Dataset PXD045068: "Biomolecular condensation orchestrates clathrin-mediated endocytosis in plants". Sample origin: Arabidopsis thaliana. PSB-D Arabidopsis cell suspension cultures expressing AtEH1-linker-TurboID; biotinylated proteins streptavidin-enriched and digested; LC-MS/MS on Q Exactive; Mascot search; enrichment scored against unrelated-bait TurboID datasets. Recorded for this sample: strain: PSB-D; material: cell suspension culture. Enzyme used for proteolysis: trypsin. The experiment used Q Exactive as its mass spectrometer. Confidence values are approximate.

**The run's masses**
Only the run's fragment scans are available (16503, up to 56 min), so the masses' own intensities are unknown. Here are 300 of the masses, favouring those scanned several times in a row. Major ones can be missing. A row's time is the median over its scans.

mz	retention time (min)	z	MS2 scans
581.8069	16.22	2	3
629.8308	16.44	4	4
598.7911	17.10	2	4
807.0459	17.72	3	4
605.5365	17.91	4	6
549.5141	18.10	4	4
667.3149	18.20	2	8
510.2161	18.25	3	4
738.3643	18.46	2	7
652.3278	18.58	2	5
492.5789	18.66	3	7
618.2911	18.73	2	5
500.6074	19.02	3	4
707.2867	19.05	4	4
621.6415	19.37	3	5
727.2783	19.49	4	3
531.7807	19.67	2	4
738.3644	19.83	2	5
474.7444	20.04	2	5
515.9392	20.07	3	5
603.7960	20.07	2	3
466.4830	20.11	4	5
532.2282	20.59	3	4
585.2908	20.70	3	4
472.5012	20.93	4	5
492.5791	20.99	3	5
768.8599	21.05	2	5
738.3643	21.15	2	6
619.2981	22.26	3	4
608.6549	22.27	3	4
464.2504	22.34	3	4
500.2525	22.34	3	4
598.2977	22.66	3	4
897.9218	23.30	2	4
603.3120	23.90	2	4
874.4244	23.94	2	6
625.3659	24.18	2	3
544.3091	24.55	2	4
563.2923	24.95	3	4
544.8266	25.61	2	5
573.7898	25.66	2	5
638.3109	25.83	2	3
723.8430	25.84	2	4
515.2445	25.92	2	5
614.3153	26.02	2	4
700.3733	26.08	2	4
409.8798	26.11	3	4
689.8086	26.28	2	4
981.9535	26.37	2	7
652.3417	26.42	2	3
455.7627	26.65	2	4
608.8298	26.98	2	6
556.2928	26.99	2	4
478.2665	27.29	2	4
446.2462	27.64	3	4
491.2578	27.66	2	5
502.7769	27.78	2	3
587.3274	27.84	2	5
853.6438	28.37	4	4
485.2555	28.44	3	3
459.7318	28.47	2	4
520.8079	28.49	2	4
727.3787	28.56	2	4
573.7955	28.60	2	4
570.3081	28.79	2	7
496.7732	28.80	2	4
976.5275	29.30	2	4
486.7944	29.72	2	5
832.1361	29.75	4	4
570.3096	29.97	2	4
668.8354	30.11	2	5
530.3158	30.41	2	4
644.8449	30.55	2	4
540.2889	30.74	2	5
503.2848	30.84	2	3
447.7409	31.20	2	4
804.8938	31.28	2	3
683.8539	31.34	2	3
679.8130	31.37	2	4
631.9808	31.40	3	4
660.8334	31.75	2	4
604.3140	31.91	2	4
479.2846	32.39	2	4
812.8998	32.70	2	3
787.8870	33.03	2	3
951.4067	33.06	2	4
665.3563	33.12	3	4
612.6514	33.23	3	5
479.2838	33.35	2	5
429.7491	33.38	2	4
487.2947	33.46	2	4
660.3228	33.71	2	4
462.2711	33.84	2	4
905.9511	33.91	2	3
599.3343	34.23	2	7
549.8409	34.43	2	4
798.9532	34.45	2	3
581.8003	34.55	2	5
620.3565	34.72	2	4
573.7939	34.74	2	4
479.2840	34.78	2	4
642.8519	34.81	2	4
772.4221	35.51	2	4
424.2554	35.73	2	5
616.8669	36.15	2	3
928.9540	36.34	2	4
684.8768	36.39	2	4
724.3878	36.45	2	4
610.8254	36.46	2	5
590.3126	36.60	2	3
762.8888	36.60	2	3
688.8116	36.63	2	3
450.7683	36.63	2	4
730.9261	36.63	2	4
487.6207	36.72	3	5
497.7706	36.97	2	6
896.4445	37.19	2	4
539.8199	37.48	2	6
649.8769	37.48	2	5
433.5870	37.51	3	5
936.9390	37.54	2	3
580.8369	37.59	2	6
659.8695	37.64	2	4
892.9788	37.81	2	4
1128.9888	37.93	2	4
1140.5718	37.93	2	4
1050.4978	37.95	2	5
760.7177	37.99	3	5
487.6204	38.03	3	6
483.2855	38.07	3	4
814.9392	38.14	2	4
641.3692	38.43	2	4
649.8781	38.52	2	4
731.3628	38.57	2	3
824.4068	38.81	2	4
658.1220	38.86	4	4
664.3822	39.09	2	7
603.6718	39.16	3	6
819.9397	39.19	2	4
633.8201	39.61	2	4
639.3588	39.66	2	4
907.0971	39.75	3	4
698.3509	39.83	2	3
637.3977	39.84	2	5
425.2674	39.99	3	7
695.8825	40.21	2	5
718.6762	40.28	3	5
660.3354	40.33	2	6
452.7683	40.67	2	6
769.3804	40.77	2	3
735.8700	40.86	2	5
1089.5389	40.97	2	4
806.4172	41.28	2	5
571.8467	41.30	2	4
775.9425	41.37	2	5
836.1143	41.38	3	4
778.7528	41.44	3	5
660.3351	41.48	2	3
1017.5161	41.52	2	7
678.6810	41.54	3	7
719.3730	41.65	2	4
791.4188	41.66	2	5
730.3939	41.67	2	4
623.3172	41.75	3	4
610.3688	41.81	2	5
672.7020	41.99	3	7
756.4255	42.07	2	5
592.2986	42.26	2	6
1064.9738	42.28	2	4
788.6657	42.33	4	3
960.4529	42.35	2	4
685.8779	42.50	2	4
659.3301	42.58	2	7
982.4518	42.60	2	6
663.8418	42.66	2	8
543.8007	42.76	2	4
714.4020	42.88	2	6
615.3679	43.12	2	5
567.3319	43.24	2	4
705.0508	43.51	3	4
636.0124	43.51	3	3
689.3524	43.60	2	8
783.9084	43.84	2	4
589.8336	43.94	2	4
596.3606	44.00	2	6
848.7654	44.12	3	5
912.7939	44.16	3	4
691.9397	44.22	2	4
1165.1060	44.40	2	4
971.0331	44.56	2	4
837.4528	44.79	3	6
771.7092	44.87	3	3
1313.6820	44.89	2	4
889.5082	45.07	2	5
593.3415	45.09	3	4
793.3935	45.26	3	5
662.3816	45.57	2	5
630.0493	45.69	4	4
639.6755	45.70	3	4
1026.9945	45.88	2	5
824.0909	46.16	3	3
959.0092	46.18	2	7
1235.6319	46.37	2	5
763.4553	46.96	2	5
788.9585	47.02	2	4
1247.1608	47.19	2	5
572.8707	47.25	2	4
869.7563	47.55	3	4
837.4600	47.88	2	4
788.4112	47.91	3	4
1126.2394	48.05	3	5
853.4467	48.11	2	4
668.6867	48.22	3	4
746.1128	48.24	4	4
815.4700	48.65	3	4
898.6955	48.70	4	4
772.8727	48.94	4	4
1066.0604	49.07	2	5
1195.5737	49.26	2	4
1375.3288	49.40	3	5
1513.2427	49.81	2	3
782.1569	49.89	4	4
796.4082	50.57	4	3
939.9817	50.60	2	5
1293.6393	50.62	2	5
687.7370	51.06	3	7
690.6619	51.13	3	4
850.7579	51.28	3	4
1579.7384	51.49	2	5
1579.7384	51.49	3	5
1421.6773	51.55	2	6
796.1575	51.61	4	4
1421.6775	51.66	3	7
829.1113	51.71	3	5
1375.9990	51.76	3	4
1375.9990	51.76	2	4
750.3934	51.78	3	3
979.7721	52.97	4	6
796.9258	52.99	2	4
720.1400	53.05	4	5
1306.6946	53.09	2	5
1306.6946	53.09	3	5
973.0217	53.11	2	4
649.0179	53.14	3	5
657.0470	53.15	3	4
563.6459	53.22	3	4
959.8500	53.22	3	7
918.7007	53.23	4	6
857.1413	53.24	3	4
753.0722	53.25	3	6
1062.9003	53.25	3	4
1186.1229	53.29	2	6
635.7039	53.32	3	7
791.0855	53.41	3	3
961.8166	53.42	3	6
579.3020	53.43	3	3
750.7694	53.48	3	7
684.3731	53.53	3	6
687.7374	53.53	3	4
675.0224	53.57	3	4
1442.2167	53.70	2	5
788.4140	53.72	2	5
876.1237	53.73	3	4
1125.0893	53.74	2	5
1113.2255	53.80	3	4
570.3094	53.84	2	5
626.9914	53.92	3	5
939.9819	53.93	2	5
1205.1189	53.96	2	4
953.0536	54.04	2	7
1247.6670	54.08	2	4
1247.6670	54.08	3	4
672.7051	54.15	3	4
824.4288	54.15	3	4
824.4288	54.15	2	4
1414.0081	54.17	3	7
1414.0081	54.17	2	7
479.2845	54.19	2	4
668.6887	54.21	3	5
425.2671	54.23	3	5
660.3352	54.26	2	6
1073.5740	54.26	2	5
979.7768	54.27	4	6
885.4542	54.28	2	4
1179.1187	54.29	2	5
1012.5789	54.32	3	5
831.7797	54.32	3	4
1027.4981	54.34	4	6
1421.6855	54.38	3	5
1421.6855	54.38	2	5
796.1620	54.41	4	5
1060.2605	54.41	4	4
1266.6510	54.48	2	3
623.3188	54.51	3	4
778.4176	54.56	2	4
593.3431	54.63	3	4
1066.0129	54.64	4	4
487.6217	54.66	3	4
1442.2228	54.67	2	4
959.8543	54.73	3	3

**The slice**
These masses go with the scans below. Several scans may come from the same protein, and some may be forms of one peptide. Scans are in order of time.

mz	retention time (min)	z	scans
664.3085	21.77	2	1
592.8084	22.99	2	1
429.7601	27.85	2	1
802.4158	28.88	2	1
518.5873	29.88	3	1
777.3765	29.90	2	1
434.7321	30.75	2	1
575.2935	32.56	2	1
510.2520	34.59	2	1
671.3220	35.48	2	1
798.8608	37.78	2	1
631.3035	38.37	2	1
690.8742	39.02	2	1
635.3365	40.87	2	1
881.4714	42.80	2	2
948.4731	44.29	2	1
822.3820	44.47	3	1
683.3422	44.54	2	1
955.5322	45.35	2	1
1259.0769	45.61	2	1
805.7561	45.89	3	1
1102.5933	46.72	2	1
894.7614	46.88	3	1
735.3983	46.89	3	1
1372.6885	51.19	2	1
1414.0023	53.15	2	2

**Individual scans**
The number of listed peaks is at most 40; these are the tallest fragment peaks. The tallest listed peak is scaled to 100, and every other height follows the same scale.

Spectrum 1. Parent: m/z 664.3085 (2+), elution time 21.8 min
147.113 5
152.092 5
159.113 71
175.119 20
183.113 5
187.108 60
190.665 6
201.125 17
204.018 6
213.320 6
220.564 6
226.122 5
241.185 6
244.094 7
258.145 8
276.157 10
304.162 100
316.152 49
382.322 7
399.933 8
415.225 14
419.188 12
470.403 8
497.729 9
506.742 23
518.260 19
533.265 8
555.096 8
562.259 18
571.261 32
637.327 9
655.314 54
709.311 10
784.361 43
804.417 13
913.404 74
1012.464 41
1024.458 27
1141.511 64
Fragment matches:
| m/z | ion |
|---|---|
| 175.119 | y1 +R |
| 304.162 | y2 +E |
| 419.188 | y3 +D |
| 518.260 | y4 +V |
| 655.314 | y5 +H |
| 784.361 | y6 +E |
| 913.404 | y7 +E |
| 1012.464 | y8 +V |
| 506.742 | y8 2+ |
| 1141.511 | y9 +E |
| 571.261 | y9 2+ |
| 187.108 | b2 +SV |
| 316.152 | b3 +E |
| 415.225 | b4 +V |
| 1024.458 | b9 |
| 497.729 | y8-H2O 2+ |
| 562.259 | y9-H2O 2+ |
| 159.113 | a2 |
Assignment: SVEVEEHVDER - 99%
Protein: SKP1-like protein 21 (ASK21, Q8LF97)

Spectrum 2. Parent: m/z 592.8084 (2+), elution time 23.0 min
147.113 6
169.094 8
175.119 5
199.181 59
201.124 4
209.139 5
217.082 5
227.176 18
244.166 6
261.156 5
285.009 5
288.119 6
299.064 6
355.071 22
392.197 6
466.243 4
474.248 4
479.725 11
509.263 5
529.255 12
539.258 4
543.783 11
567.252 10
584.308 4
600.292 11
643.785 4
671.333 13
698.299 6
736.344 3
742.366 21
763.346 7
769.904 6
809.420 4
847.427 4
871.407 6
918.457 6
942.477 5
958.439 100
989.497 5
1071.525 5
Fragment matches:
| m/z | ion |
|---|---|
| 147.113 | y1 +K |
| 261.156 | y2 +N |
| 392.197 | y3 +M |
| 529.255 | y4 +H |
| 600.292 | y5 +A |
| 671.333 | y6 +A |
| 742.366 | y7 +A |
| 871.407 | y8 +E |
| 958.439 | y9 +S |
| 479.725 | y9 2+ |
| 1071.525 | y10 +I |
| 227.176 | b2 +LI |
| 199.181 | a2 |
| 201.124 | int IS |
| 217.082 | int SE |
| 288.119 | int SEA |
Assignment: LISEAAAHMNK - 99%
Protein: Uncharacterized protein F14G9.10 (F14G9.10, Q9C7K4)

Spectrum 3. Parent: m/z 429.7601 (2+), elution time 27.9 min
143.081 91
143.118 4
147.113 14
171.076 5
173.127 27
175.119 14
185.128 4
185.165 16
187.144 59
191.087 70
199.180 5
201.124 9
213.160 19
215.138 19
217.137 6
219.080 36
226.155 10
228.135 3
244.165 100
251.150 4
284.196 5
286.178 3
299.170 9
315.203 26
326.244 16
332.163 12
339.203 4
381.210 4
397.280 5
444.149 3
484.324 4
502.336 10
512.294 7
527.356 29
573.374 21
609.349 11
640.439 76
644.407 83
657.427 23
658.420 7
Fragment matches:
| m/z | ion |
|---|---|
| 147.113 | y1 +K |
| 244.165 | y2 +P |
| 315.203 | y3 +A |
| 527.356 | y5 +VL |
| 640.439 | y6 +L |
| 219.080 | b2 +SM |
| 332.163 | b3 +L |
| 226.155 | y2-H2O |
| 191.087 | a2 |
| 185.128 | int LA |
| 185.165 | int LV-CO |
| 213.160 | int LV |
| 284.196 | int VLA |
| 326.244 | int LVL |
| 397.280 | int LVLA |
Assignment: SMLVLAPK - 99%
Protein: Kinase family with ARM repeat domain-containing protein (CTEXP, F4II29)

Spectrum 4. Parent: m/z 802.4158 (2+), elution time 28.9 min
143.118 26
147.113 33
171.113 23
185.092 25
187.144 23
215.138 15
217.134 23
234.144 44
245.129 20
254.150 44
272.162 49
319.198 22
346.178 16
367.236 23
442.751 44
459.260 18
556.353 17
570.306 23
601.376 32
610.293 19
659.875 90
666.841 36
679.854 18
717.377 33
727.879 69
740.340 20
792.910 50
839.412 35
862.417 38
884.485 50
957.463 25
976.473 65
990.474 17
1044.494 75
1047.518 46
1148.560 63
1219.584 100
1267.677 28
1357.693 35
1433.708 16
Fragment matches:
| m/z | ion |
|---|---|
| 147.113 | y1 +K |
| 319.198 | y3 +TA |
| 740.340 | y6 +EYE |
| 839.412 | y7 +V |
| 976.473 | y8 +H |
| 1047.518 | y9 +A |
| 1148.560 | y10 +T |
| 1219.584 | y11 +A |
| 610.293 | y11 2+ |
| 666.841 | y12 2+ +I |
| 1433.708 | y13 +T |
| 717.377 | y13 2+ |
| 171.113 | b2 +GI |
| 272.162 | b3 +T |
| 254.150 | b3-H2O |
| 367.236 | b4-H2O |
| 143.118 | a2 |
| 187.144 | int IT-CO |
| 215.138 | int IT |
Assignment: GITIATAHVEYETAK - 99%
Protein: Elongation factor Tu, mitochondrial (TUFA, Q9ZT91)

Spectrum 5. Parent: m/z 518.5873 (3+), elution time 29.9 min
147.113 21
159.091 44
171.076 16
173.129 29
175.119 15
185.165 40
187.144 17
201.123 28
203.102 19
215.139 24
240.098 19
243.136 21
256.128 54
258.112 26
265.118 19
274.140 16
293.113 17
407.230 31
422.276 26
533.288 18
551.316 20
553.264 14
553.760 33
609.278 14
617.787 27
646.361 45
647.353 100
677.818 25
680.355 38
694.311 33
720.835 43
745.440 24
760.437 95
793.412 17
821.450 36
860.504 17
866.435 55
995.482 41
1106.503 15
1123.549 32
Fragment matches:
| m/z | ion |
|---|---|
| 147.113 | y1 +K |
| 422.276 | y3 +FK |
| 551.316 | y4 +E |
| 680.355 | y5 +E |
| 866.435 | y6 +W |
| 995.482 | y7 +E |
| 1123.549 | y8 +Q |
| 720.835 | y11 2+ +STE |
| 201.123 | b2 +IS |
| 1106.503 | y8-NH3 |
| 553.264 | y8-H2O 2+ |
| 553.760 | y8-NH3 2+ |
| 617.787 | y9-H2O 2+ |
| 173.129 | a2 |
| 159.091 | imm(W) |
Assignment: ISTEQEWEEFKK - 99%
Protein: At4g01897 (At4g01897, Q8LC12)

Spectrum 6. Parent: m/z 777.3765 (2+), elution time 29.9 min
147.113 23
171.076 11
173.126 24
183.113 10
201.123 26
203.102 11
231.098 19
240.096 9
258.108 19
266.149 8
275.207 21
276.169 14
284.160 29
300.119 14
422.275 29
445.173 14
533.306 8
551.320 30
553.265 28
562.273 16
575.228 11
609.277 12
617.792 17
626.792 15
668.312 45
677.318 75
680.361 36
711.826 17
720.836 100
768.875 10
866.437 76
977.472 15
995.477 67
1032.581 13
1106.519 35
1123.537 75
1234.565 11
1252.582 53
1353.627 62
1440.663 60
The same neutral mass as scan 5, at another charge and at about the same time. Recurring here: that scan's y1, y3, y4, y5, y6, y7, y8 and y11 2+.
Fragment matches:
| m/z | ion |
|---|---|
| 147.113 | y1 +K |
| 275.207 | y2 +K |
| 422.275 | y3 +F |
| 551.320 | y4 +E |
| 680.361 | y5 +E |
| 866.437 | y6 +W |
| 995.477 | y7 +E |
| 1123.537 | y8 +Q |
| 562.273 | y8 2+ |
| 1252.582 | y9 +E |
| 626.792 | y9 2+ |
| 1353.627 | y10 +T |
| 677.318 | y10 2+ |
| 1440.663 | y11 +S |
| 720.836 | y11 2+ |
| 201.123 | b2 +IS |
| 533.306 | y4-H2O |
| 977.472 | y7-H2O |
| 1106.519 | y8-NH3 |
| 553.265 | y8-H2O 2+ |
| 1234.565 | y9-H2O |
| 617.792 | y9-H2O 2+ |
| 668.312 | y10-H2O 2+ |
| 711.826 | y11-H2O 2+ |
| 183.113 | b2-H2O |
| 284.160 | b3-H2O |
| 173.126 | a2 |
| 203.102 | int TE-CO |
| 231.098 | int TE |
| 240.096 | int EQ-H2O |
| 258.108 | int EQ |
| 276.169 | int FK |
| 445.173 | int EWE |
Assignment: ISTEQEWEEFKK - 99%
Protein: At4g01897 (At4g01897, Q8LC12)

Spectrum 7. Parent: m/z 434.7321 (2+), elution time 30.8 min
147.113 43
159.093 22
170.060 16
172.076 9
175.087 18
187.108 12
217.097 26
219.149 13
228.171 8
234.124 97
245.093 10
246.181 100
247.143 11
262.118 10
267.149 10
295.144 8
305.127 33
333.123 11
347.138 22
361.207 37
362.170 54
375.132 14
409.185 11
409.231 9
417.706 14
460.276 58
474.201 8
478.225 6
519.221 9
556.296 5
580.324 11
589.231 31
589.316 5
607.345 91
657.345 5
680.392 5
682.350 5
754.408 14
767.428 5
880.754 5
Fragment matches:
| m/z | ion |
|---|---|
| 147.113 | y1 +K |
| 246.181 | y2 +V |
| 361.207 | y3 +D |
| 460.276 | y4 +V |
| 607.345 | y5 +F |
| 754.408 | y6 +F |
| 262.118 | b2 +NF |
| 409.185 | b3 +F |
| 228.171 | y2-H2O |
| 245.093 | b2-NH3 |
| 234.124 | a2 |
| 219.149 | int FV-CO |
| 247.143 | int FV |
| 267.149 | int FF-CO |
| 295.144 | int FF |
| 362.170 | int FVD |
Assignment: NFFVDVK - 99%
Protein: At4g01897 (At4g01897, Q8LC12)

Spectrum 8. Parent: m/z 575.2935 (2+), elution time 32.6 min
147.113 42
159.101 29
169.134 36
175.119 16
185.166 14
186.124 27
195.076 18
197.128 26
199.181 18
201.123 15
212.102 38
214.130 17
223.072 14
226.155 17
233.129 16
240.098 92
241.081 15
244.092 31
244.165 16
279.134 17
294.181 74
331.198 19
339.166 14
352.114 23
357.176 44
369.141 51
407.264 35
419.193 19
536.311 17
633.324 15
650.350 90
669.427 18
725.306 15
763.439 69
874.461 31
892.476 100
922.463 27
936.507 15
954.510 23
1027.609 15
Fragment matches:
| m/z | ion |
|---|---|
| 147.113 | y1 +K |
| 294.181 | y2 +F |
| 407.264 | y3 +L |
| 536.311 | y4 +E |
| 650.350 | y5 +N |
| 763.439 | y6 +L |
| 892.476 | y7 +E |
| 633.324 | y5-NH3 |
| 874.461 | y7-H2O |
| 240.098 | b2-H2O |
| 241.081 | b2-NH3 |
| 369.141 | b3-H2O |
| 725.306 | b6-H2O |
| 244.092 | int NE |
| 339.166 | int ELN-H2O |
| 357.176 | int ELN |
Assignment: EQELNELFK - 99%
Protein: Zinc finger CCCH domain-containing protein 21 (At2g20280, Q9SK74)

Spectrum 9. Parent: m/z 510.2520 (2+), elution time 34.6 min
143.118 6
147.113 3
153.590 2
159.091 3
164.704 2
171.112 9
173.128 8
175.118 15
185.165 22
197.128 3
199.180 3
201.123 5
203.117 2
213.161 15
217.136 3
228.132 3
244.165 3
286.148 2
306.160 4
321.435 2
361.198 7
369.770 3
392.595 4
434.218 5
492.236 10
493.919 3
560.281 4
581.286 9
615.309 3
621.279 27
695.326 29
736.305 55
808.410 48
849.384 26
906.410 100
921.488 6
Fragment matches:
| m/z | ion |
|---|---|
| 175.118 | y1 +R |
| 306.160 | y2 +M |
| 492.236 | y3 +W |
| 621.279 | y4 +E |
| 736.305 | y5 +D |
| 849.384 | y6 +I |
| 906.410 | y7 +G |
| 171.112 | b2 +IG |
| 143.118 | a2 |
| 159.091 | imm(W) |
Assignment: IGIDEWMR - 99%
Protein: Internal alternative NAD(P)H-ubiquinone oxidoreductase A1, mitochondrial (NDA1, Q8GWA1) (or a close relative)
Probable second peptide in the scan: VLLNFMQR [z=2] - y3 434.218, y4 581.286, y5 695.326, y6 808.410, y7 921.488

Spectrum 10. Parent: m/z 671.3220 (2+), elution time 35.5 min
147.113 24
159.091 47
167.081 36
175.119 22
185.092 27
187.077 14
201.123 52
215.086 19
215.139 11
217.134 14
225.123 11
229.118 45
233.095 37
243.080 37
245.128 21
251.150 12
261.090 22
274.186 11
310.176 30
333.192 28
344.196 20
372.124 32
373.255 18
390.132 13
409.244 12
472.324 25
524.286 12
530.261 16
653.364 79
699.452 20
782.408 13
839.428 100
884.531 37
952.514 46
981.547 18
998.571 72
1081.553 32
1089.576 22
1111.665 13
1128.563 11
Fragment matches:
| m/z | ion |
|---|---|
| 147.113 | y1 +K |
| 310.176 | y2 +Y |
| 409.244 | y3 +V |
| 653.364 | y5 +PF |
| 782.408 | y6 +E |
| 839.428 | y7 +G |
| 952.514 | y8 +L |
| 1081.553 | y9 +E |
| 261.090 | b2 +EM |
| 390.132 | b3 +E |
| 243.080 | b2-H2O |
| 372.124 | b3-H2O |
| 233.095 | a2 |
| 217.134 | int PF-CO |
| 245.128 | int PF |
| 344.196 | int PFV |
Assignment: EMELGEPFVYK - 99%
Protein: Internal alternative NAD(P)H-ubiquinone oxidoreductase A1, mitochondrial (NDA1, Q8GWA1)

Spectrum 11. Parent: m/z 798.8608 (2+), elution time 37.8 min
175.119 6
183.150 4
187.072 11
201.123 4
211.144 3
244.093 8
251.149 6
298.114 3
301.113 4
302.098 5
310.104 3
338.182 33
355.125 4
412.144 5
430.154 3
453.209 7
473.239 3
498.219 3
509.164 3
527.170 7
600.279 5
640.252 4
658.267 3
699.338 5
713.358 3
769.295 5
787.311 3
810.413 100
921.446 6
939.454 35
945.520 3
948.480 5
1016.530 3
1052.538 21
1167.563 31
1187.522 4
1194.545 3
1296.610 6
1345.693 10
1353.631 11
Fragment matches:
| m/z | ion |
|---|---|
| 175.119 | y1 +R |
| 338.182 | y2 +Y |
| 453.209 | y3 +D |
| 600.279 | y4 +F |
| 713.358 | y5 +L |
| 810.413 | y6 +P |
| 939.454 | y7 +E |
| 1052.538 | y8 +L |
| 1167.563 | y9 +D |
| 1296.610 | y10 +E |
| 1353.631 | y11 +G |
| 244.093 | b3 +GGE |
| 301.113 | b4 +G |
| 430.154 | b5 +E |
| 658.267 | b7 +DL |
| 787.311 | b8 +E |
| 921.446 | y7-H2O |
| 412.144 | b5-H2O |
| 527.170 | b6-H2O |
| 640.252 | b7-H2O |
| 769.295 | b8-H2O |
| 183.150 | int PL-CO |
| 187.072 | int GE |
| 211.144 | int PL |
| 302.098 | int GED |
| 473.239 | int PLFD |
Assignment: GGEGEDLEPLFDYR - 99%
Protein: RING-type E3 ubiquitin transferase (AT9943_LOCUS4938, A0A7G2E7C7)

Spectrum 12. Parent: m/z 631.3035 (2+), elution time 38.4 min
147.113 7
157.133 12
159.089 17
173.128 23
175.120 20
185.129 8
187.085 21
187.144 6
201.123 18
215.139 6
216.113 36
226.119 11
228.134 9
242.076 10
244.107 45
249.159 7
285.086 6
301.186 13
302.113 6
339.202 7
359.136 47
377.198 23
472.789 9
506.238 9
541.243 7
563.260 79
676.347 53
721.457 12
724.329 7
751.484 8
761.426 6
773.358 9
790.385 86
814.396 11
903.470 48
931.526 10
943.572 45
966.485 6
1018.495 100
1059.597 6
Fragment matches:
| m/z | ion |
|---|---|
| 175.120 | y1 +R |
| 377.198 | y3 +MA |
| 506.238 | y4 +E |
| 563.260 | y5 +G |
| 676.347 | y6 +L |
| 790.385 | y7 +N |
| 903.470 | y8 +L |
| 1018.495 | y9 +D |
| 244.107 | b2 +GW |
| 359.136 | b3 +D |
| 773.358 | y7-NH3 |
| 216.113 | a2 |
| 228.134 | int LN |
| 302.113 | int WD |
| 159.089 | imm(W) |
Assignment: GWDLNLGEMAR - 99%
Protein: 6-phosphogluconate dehydrogenase, decarboxylating 3, chloroplastic (PGD3, Q9FFR3)

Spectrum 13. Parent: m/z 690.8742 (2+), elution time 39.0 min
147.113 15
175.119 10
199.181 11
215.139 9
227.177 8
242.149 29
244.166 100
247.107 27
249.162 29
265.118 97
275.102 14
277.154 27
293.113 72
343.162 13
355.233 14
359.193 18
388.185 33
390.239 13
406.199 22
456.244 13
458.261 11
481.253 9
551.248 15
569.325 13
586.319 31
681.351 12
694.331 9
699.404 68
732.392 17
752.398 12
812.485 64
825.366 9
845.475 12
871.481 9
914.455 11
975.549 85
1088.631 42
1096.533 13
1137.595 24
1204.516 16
Fragment matches:
| m/z | ion |
|---|---|
| 147.113 | y1 +K |
| 244.166 | y2 +P |
| 359.193 | y3 +D |
| 458.261 | y4 +V |
| 586.319 | y5 +Q |
| 699.404 | y6 +L |
| 812.485 | y7 +L |
| 975.549 | y8 +Y |
| 1088.631 | y9 +L |
| 293.113 | b2 +EY |
| 406.199 | b3 +L |
| 275.102 | b2-H2O |
| 388.185 | b3-H2O |
| 551.248 | b4-H2O |
| 265.118 | a2 |
| 199.181 | int LL-CO |
| 227.177 | int LL |
| 242.149 | int LQ |
| 249.162 | int YL-CO |
| 277.154 | int YL |
| 343.162 | int QVD |
| 355.233 | int LLQ |
| 390.239 | int LYL |
| 456.244 | int LQVD |
Assignment: EYLYLLQVDPK - 99%
Protein: At4g01897 (At4g01897, Q8LC12)

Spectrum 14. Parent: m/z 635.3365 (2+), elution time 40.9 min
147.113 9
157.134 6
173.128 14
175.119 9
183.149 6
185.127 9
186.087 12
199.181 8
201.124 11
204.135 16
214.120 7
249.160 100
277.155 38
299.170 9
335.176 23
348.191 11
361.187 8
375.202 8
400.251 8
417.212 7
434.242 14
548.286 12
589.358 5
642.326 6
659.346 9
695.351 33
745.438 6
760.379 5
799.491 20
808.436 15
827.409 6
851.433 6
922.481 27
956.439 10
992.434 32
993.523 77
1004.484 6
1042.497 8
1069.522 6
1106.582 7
Fragment matches:
| m/z | ion |
|---|---|
| 147.113 | y1 +K |
| 204.135 | y2 +G |
| 335.176 | y3 +M |
| 434.242 | y4 +V |
| 548.286 | y5 +N |
| 695.351 | y6 +F |
| 808.436 | y7 +L |
| 922.481 | y8 +N |
| 993.523 | y9 +A |
| 277.155 | b2 +YL |
| 348.191 | b3 +A |
| 417.212 | y4-NH3 |
| 249.160 | a2 |
| 157.134 | int LA-CO |
| 185.127 | int LA |
| 186.087 | int AN |
| 214.120 | int NV |
| 299.170 | int LAN |
| 361.187 | int FNV |
| 375.202 | int NLF |
Assignment: YLANLFNVMGK - 99%
Protein: Internal alternative NAD(P)H-ubiquinone oxidoreductase A1, mitochondrial (NDA1, Q8GWA1)

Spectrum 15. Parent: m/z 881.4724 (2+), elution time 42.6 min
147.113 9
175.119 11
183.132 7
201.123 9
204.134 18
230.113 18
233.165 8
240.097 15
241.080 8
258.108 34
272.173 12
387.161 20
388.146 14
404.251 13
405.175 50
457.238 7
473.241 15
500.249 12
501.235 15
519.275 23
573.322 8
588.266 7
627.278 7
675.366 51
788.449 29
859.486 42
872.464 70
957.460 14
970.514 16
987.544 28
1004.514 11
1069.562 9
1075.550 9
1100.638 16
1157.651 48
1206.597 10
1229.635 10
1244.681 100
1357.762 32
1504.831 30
Fragment matches:
| m/z | ion |
|---|---|
| 147.113 | y1 +K |
| 204.134 | y2 +G |
| 404.251 | y4 +SI |
| 519.275 | y5 +D |
| 675.366 | y7 +GV |
| 788.449 | y8 +L |
| 859.486 | y9 +A |
| 987.544 | y10 +Q |
| 1100.638 | y11 +L |
| 1157.651 | y12 +G |
| 1244.681 | y13 +S |
| 1357.762 | y14 +I |
| 1504.831 | y15 +F |
| 258.108 | b2 +QE |
| 405.175 | b3 +F |
| 970.514 | y10-NH3 |
| 240.097 | b2-H2O |
| 241.080 | b2-NH3 |
| 387.161 | b3-H2O |
| 388.146 | b3-NH3 |
| 500.249 | b4-H2O |
| 501.235 | b4-NH3 |
| 588.266 | b5-NH3 |
| 957.460 | b9-NH3 |
| 1069.562 | b10-H2O |
| 230.113 | a2 |
| 872.464 | precursor-H2O 2+ |
| 201.123 | int IS |
Assignment: QEFISGLQALGVDSIGK - 99%
Protein: Defective in cullin neddylation protein (At3g12760, Q9LTV9)

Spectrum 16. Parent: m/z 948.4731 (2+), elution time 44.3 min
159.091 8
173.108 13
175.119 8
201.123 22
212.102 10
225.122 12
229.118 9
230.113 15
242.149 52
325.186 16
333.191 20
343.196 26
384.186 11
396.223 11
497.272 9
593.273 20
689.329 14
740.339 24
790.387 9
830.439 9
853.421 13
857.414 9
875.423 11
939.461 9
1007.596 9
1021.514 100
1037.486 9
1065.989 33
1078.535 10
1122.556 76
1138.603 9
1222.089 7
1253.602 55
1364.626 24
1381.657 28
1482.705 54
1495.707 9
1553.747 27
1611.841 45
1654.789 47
Fragment matches:
| m/z | ion |
|---|---|
| 333.191 | y2 +WK |
| 593.273 | y4 +ME |
| 740.339 | y5 +F |
| 853.421 | y6 +L |
| 1021.514 | y8 +PA |
| 1122.556 | y9 +T |
| 1253.602 | y10 +M |
| 1381.657 | y11 +Q |
| 1482.705 | y12 +T |
| 1553.747 | y13 +A |
| 1654.789 | y14 +T |
| 242.149 | b2 +LQ |
| 343.196 | b3 +T |
| 875.423 | b8 |
| 1364.626 | y11-NH3 |
| 225.122 | b2-NH3 |
| 325.186 | b3-H2O |
| 396.223 | b4-H2O |
| 497.272 | b5-H2O |
| 857.414 | b8-H2O |
| 939.461 | precursor-H2O 2+ |
| 212.102 | int QT-H2O |
| 230.113 | int QT |
| 689.329 | int PALFME |
| 159.091 | imm(W) |
Assignment: LQTATQMTPALFMEWK - 99%
Protein: Zinc finger CCCH domain-containing protein 21 (At2g20280, Q9SK74)

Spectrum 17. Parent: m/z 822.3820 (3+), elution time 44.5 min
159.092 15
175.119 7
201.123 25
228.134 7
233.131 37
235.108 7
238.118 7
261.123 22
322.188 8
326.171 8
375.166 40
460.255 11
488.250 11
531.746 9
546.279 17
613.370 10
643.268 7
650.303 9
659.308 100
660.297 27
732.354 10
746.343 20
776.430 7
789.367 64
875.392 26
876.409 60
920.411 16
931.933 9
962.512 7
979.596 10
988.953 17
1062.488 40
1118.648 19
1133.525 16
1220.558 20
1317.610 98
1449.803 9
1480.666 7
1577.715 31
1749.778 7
Fragment matches:
| m/z | ion |
|---|---|
| 175.119 | y1 +R |
| 322.188 | y2 +F |
| 546.279 | y4 +SH |
| 732.354 | y5 +W |
| 876.409 | y7 +GS |
| 1062.488 | y8 +W |
| 531.746 | y8 2+ |
| 1133.525 | y9 +A |
| 1220.558 | y10 +S |
| 1317.610 | y11 +P |
| 659.308 | y11 2+ |
| 1480.666 | y12 +Y |
| 1577.715 | y13 +P |
| 789.367 | y13 2+ |
| 1749.778 | y15 +GD |
| 875.392 | y15 2+ |
| 931.933 | y16 2+ +I |
| 988.953 | y17 2+ +N |
| 746.343 | y19 3+ +PY |
| 326.171 | b3 +DLP |
| 650.303 | y11-H2O 2+ |
| 201.123 | a2 |
| 228.134 | int NI |
| 261.123 | int PY |
| 375.166 | int PYN |
| 488.250 | int LPYN |
| 660.297 | int PYNIGD |
| 159.092 | imm(W) |
Assignment: DLPYNIGDPYPSAWGSWSHFR - 99%
Protein: Kinase family with ARM repeat domain-containing protein (CTEXP, F4II29)

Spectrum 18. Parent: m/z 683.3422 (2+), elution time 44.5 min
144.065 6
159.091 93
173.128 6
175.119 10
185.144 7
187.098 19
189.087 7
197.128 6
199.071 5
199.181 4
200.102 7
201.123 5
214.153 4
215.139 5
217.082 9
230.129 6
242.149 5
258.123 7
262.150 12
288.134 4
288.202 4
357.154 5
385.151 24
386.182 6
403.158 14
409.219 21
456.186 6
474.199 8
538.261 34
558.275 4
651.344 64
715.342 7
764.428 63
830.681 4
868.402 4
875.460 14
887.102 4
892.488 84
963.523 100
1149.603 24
Fragment matches:
| m/z | ion |
|---|---|
| 175.119 | y1 +R |
| 262.150 | y2 +S |
| 409.219 | y3 +F |
| 538.261 | y4 +E |
| 651.344 | y5 +L |
| 764.428 | y6 +L |
| 892.488 | y7 +Q |
| 963.523 | y8 +A |
| 1149.603 | y9 +W |
| 217.082 | b2 +DT |
| 403.158 | b3 +W |
| 474.199 | b4 +A |
| 715.342 | b6 +QL |
| 875.460 | y7-NH3 |
| 199.071 | b2-H2O |
| 385.151 | b3-H2O |
| 456.186 | b4-H2O |
| 189.087 | a2 |
| 200.102 | int AQ |
| 214.153 | int QL-CO |
| 230.129 | int WA-CO |
| 242.149 | int QL |
| 258.123 | int WA |
| 288.134 | int TW |
| 386.182 | int WAQ |
| 159.091 | imm(W) |
Assignment: DTWAQLLEFSR - 99%
Protein: Defective in cullin neddylation protein (At3g12760, Q9LTV9)

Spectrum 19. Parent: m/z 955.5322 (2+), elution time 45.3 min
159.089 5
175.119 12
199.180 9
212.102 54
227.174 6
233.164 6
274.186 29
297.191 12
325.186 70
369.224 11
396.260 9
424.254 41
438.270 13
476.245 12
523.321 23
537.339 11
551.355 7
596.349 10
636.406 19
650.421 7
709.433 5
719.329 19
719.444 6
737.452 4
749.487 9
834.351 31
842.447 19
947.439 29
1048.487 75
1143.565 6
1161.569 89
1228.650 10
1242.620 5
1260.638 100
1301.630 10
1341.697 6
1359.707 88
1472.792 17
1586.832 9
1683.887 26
Fragment matches:
| m/z | ion |
|---|---|
| 175.119 | y1 +R |
| 274.186 | y2 +V |
| 476.245 | y4 +SD |
| 719.329 | y6 +QD |
| 834.351 | y7 +D |
| 947.439 | y8 +I |
| 1048.487 | y9 +T |
| 1161.569 | y10 +L |
| 1260.638 | y11 +V |
| 1359.707 | y12 +V |
| 1472.792 | y13 +I |
| 1586.832 | y14 +N |
| 1683.887 | y15 +P |
| 842.447 | y15 2+ |
| 227.174 | b2 +IL |
| 438.270 | b4 +PN |
| 551.355 | b5 +I |
| 650.421 | b6 +V |
| 749.487 | b7 +V |
| 1143.565 | y10-H2O |
| 1242.620 | y11-H2O |
| 1341.697 | y12-H2O |
| 199.180 | a2 |
| 212.102 | int PN |
| 325.186 | int LPN |
| 424.254 | int PNIV |
| 523.321 | int PNIVV |
| 636.406 | int PNIVVL |
Assignment: ILPNIVVLTIDQDSDVR - 99%
Protein: Kinase family with ARM repeat domain-containing protein (CTEXP, F4II29)

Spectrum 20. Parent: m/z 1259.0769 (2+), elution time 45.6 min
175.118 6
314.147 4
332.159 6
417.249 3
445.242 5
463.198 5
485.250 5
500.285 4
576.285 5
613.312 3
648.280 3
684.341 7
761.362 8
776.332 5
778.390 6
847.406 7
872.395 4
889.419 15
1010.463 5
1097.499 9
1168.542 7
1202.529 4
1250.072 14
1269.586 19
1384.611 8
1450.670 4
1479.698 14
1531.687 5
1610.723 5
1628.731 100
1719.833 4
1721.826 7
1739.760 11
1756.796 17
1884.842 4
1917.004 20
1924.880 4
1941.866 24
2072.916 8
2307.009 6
Fragment matches:
| m/z | ion |
|---|---|
| 175.118 | y1 +R |
| 485.250 | y3 +FY |
| 613.312 | y4 +Q |
| 684.341 | y5 +A |
| 847.406 | y6 +Y |
| 1010.463 | y7 +Y |
| 1097.499 | y8 +S |
| 1168.542 | y9 +A |
| 1269.586 | y10 +T |
| 1384.611 | y11 +D |
| 1531.687 | y12 +F |
| 1628.731 | y13 +P |
| 1756.796 | y14 +Q |
| 1884.842 | y15 +Q |
| 1941.866 | y16 +G |
| 2072.916 | y17 +M |
| 2307.009 | y19 +SF |
| 1202.529 | y20 2+ +P |
| 445.242 | b4 |
| 576.285 | b5 +M |
| 761.362 | b7 +GQ |
| 889.419 | b8 +Q |
| 1610.723 | y13-H2O |
| 1739.760 | y14-NH3 |
| 872.395 | b8-NH3 |
| 417.249 | a4 |
| 1250.072 | precursor-H2O 2+ |
| 314.147 | int GQQ |
| 332.159 | int PSF |
| 463.198 | int PSFM |
| 648.280 | int PSFMGQ |
Assignment: LPSFMGQQPFDTASYYAQFYR - 99%
Protein: Flocculation protein (DUF1296) (At3g07660, Q0WUY5)

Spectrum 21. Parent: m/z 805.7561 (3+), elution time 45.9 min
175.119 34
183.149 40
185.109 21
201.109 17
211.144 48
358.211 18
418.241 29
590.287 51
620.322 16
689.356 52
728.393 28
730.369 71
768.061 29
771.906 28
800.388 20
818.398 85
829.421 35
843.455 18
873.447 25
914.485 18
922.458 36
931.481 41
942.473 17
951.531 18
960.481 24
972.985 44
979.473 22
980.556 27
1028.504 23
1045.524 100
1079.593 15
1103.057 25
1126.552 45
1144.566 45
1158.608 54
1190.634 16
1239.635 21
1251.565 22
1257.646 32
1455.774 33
Fragment matches:
| m/z | ion |
|---|---|
| 175.119 | y1 +R |
| 418.241 | y3 +KD |
| 590.287 | y5 +GD |
| 689.356 | y6 +V |
| 818.398 | y7 +E |
| 931.481 | y8 +I |
| 1045.524 | y9 +N |
| 1158.608 | y10 +L |
| 1455.774 | y13 +PSI |
| 728.393 | y13 2+ |
| 771.906 | y14 2+ +S |
| 829.421 | y15 2+ +D |
| 922.458 | y16 2+ +W |
| 972.985 | y17 2+ +T |
| 1103.057 | y19 2+ +IF |
| 768.061 | y20 3+ +P |
| 211.144 | b2 +IP |
| 873.447 | b7 |
| 960.481 | b8 +S |
| 1144.566 | b10 +PS |
| 1257.646 | b11 +I |
| 201.109 | y3-NH3 2+ |
| 800.388 | y7-H2O |
| 1028.504 | y9-NH3 |
| 942.473 | b8-H2O |
| 1126.552 | b10-H2O |
| 1239.635 | b11-H2O |
| 183.149 | a2 |
| 358.211 | int PIF |
Assignment: IPIFTWDSPSILNIEVGDKDR - 98%
Protein: C2 domain-containing protein At1g53590 (NTMC2T6.1, Q93XX4)

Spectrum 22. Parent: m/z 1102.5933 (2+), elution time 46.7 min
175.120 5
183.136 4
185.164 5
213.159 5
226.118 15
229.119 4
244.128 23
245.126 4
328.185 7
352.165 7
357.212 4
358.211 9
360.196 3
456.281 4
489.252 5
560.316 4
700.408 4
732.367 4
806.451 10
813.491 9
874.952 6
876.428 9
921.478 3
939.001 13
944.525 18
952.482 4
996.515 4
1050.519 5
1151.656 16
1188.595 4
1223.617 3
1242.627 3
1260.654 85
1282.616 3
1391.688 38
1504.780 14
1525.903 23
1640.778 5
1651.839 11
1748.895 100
Fragment matches:
| m/z | ion |
|---|---|
| 175.120 | y1 +R |
| 360.196 | y3 +QG |
| 560.316 | y5 +SI |
| 806.451 | y7 +VF |
| 921.478 | y8 +D |
| 1050.519 | y9 +E |
| 1260.654 | y11 +PI |
| 1391.688 | y12 +M |
| 1504.780 | y13 +L |
| 1651.839 | y14 +F |
| 1748.895 | y15 +P |
| 874.952 | y15 2+ |
| 939.001 | y16 2+ +K |
| 996.515 | y17 2+ +D |
| 213.159 | b2 +VL |
| 328.185 | b3 +D |
| 456.281 | b4 +K |
| 700.408 | b6 +PF |
| 813.491 | b7 +L |
| 944.525 | b8 +M |
| 185.164 | a2 |
| 229.119 | int LD |
| 244.128 | int DK |
| 245.126 | int PF |
| 357.212 | int LDK |
| 358.211 | int PFL |
| 489.252 | int PFLM |
Assignment: VLDKPFLMPIEDVFSIQGR - 99%
Protein: Elongation factor Tu, mitochondrial (TUFA, Q9ZT91)

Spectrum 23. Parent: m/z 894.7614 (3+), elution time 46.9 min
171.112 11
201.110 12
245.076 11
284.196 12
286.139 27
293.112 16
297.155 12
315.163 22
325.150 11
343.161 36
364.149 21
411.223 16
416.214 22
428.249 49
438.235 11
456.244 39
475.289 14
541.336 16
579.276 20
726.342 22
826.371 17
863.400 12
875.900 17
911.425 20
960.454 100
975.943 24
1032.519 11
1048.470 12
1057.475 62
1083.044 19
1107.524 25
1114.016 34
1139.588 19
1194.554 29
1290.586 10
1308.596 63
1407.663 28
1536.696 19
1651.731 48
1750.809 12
Fragment matches:
| m/z | ion |
|---|---|
| 416.214 | y4 |
| 579.276 | y5 +Y |
| 726.342 | y6 +F |
| 863.400 | y7 +H |
| 960.454 | y8 +P |
| 1107.524 | y9 +F |
| 1194.554 | y10 +S |
| 1308.596 | y11 +N |
| 1407.663 | y12 +V |
| 1536.696 | y13 +E |
| 1651.731 | y14 +D |
| 826.371 | y14 2+ |
| 1750.809 | y15 +V |
| 875.900 | y15 2+ |
| 911.425 | y16 2+ +A |
| 975.943 | y17 2+ +E |
| 1057.475 | y18 2+ +Y |
| 1114.016 | y19 2+ +I |
| 171.112 | b2 +LG |
| 286.139 | b3 +D |
| 343.161 | b4 +G |
| 456.244 | b5 +L |
| 1290.586 | y11-H2O |
| 1048.470 | y18-H2O 2+ |
| 325.150 | b4-H2O |
| 438.235 | b5-H2O |
| 315.163 | a4 |
| 428.249 | a5 |
| 245.076 | int DE |
| 284.196 | int GLI |
| 293.112 | int YE |
| 364.149 | int YEA |
Assignment: LGDGLIYEAVDEVNSFPHFYGPDK - 99%
Protein: At4g01897 (At4g01897, Q8LC12)

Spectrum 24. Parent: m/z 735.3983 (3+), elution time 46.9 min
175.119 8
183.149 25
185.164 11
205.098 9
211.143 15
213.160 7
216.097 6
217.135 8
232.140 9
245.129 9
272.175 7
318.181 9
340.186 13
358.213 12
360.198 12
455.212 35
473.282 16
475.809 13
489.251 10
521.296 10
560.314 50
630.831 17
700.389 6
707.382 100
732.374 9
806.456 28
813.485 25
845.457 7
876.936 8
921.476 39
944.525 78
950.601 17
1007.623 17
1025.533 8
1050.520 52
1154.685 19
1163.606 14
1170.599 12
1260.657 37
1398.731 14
Same neutral mass as scan 22, in a different charge state and at about the same time. Shared peaks include scan 22's b8, y1, y3, y5, y7, y8, y9 and y11.
Fragment matches:
| m/z | ion |
|---|---|
| 175.119 | y1 +R |
| 232.140 | y2 +G |
| 360.198 | y3 +Q |
| 473.282 | y4 +I |
| 560.314 | y5 +S |
| 707.382 | y6 +F |
| 806.456 | y7 +V |
| 921.476 | y8 +D |
| 1050.520 | y9 +E |
| 1163.606 | y10 +I |
| 1260.657 | y11 +P |
| 630.831 | y11 2+ |
| 213.160 | b2 +VL |
| 813.485 | b7 |
| 944.525 | b8 +M |
| 521.296 | b9 2+ +P |
| 1398.731 | b12 +IED |
| 185.164 | a2 |
| 183.149 | int PI-CO |
| 211.143 | int PI |
| 217.135 | int PF-CO |
| 245.129 | int PF |
| 340.186 | int PIE |
| 358.213 | int PFL |
| 455.212 | int PIED |
| 489.251 | int PFLM |
Assignment: VLDKPFLMPIEDVFSIQGR - 99%
Protein: Elongation factor Tu, mitochondrial (TUFA, Q9ZT91)

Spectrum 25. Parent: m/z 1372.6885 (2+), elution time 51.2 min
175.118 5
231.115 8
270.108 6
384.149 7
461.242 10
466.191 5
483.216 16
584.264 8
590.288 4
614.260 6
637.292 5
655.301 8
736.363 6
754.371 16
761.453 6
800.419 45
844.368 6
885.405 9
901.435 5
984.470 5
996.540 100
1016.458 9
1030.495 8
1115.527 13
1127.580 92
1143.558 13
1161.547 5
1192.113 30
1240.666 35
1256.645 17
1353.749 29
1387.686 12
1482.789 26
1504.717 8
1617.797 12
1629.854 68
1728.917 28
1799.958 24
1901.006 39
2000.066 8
Fragment matches:
| m/z | ion |
|---|---|
| 175.118 | y1 +R |
| 461.242 | y4 +TGQ |
| 590.288 | y5 +E |
| 800.419 | y7 +PL |
| 996.540 | y9 +PV |
| 1127.580 | y10 +M |
| 1240.666 | y11 +I |
| 1353.749 | y12 +L |
| 1482.789 | y13 +E |
| 1629.854 | y14 +F |
| 1728.917 | y15 +V |
| 1799.958 | y16 +A |
| 1901.006 | y17 +T |
| 2000.066 | y18 +V |
| 1192.113 | y22 2+ |
| 231.115 | b2 +MV |
| 844.368 | b8 |
| 1016.458 | b10 +TA |
| 1115.527 | b11 +V |
| 1504.717 | b14 +FEL |
| 1617.797 | b15 +I |
| 270.108 | int PGD |
| 384.149 | int PGDN |
| 483.216 | int PGDNV |
| 584.264 | int PGDNVT |
Assignment: MVMPGDNVTAVFELIMPVPLETGQR - 99%
Protein: Elongation factor Tu, mitochondrial (TUFA, Q9ZT91)

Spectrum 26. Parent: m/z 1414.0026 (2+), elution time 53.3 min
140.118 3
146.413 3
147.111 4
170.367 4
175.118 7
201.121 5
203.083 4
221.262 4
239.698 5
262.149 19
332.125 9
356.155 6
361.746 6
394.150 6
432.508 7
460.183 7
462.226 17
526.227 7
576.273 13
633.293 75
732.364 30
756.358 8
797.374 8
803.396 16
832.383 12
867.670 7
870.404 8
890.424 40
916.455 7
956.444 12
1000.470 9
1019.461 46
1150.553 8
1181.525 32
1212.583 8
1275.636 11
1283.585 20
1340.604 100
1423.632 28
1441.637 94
Fragment matches: -
Assignment: unassigned

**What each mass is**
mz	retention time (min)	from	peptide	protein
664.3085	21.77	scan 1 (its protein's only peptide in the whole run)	SVEVEEHVDER	ASK21 (rests on one peptide)
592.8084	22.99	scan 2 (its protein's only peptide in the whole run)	LISEAAAHMNK	F14G9.10 (rests on one peptide)
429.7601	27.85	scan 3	SMLVLAPK	CTEXP
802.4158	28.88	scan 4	GITIATAHVEYETAK	TUFA
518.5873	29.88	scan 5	ISTEQEWEEFKK	At4g01897 (Q8LC12)
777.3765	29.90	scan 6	ISTEQEWEEFKK	At4g01897 (Q8LC12)
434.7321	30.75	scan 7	NFFVDVK	At4g01897 (Q8LC12)
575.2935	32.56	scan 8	EQELNELFK	At2g20280
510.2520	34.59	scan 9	IGIDEWMR	NDA1 (or a close relative)
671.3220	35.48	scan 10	EMELGEPFVYK	NDA1
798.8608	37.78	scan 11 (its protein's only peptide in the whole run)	GGEGEDLEPLFDYR	RING-type E3 ubiquitin transferase (A0A7G2E7C7) (rests on one peptide)
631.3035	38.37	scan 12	GWDLNLGEMAR	PGD3
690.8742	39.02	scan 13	EYLYLLQVDPK	At4g01897 (Q8LC12)
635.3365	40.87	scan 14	YLANLFNVMGK	NDA1
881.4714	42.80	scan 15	QEFISGLQALGVDSIGK	Defective in cullin neddylation protein (Q9LTV9)
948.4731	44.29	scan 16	LQTATQMTPALFMEWK	At2g20280
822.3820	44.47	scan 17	DLPYNIGDPYPSAWGSWSHFR	CTEXP
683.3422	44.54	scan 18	DTWAQLLEFSR	Defective in cullin neddylation protein (Q9LTV9)
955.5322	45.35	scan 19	ILPNIVVLTIDQDSDVR	CTEXP
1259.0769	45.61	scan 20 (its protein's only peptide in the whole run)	LPSFMGQQPFDTASYYAQFYR	Flocculation protein (DUF1296) (Q0WUY5) (rests on one peptide)
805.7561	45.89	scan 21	IPIFTWDSPSILNIEVGDKDR	NTMC2T6.1
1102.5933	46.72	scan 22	VLDKPFLMPIEDVFSIQGR	TUFA
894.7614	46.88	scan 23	LGDGLIYEAVDEVNSFPHFYGPDK	At4g01897 (Q8LC12)
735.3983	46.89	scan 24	VLDKPFLMPIEDVFSIQGR	TUFA
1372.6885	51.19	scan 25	MVMPGDNVTAVFELIMPVPLETGQR	TUFA
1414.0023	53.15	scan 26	not assigned	-

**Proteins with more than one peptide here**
- Scans 3, 17 and 19: 3 peptides of Kinase family with ARM repeat domain-containing protein (CTEXP, F4II29). These scans cover residues 18-38, 427-434 and 523-539 of its 798 residues.
- Scans 4, 22, 24 and 25: 3 peptides of Elongation factor Tu, mitochondrial (TUFA, Q9ZT91). These scans cover residues 115-129, 263-281 and 410-434 of its 454 residues.
- Scans 5, 6, 7, 13 and 23: 4 peptides of At4g01897 (At4g01897, Q8LC12). These scans cover residues 10-21, 51-68 and 70-93 of its 122 residues.
- Scans 8 and 16: 2 peptides of Zinc finger CCCH domain-containing protein 21 (At2g20280, Q9SK74). These scans cover residues 67-75 and 231-246 of its 371 residues.
- Scans 9, 10 and 14: 3 peptides of Internal alternative NAD(P)H-ubiquinone oxidoreductase A1, mitochondrial (NDA1, Q8GWA1). These scans cover residues 363-370, 408-418 and 429-439 of its 510 residues. 1 of the peptides could also come from a close relative.
- Scans 15 and 18: 2 peptides of Defective in cullin neddylation protein (At3g12760, Q9LTV9). These scans cover residues 114-130 and 206-216 of its 250 residues.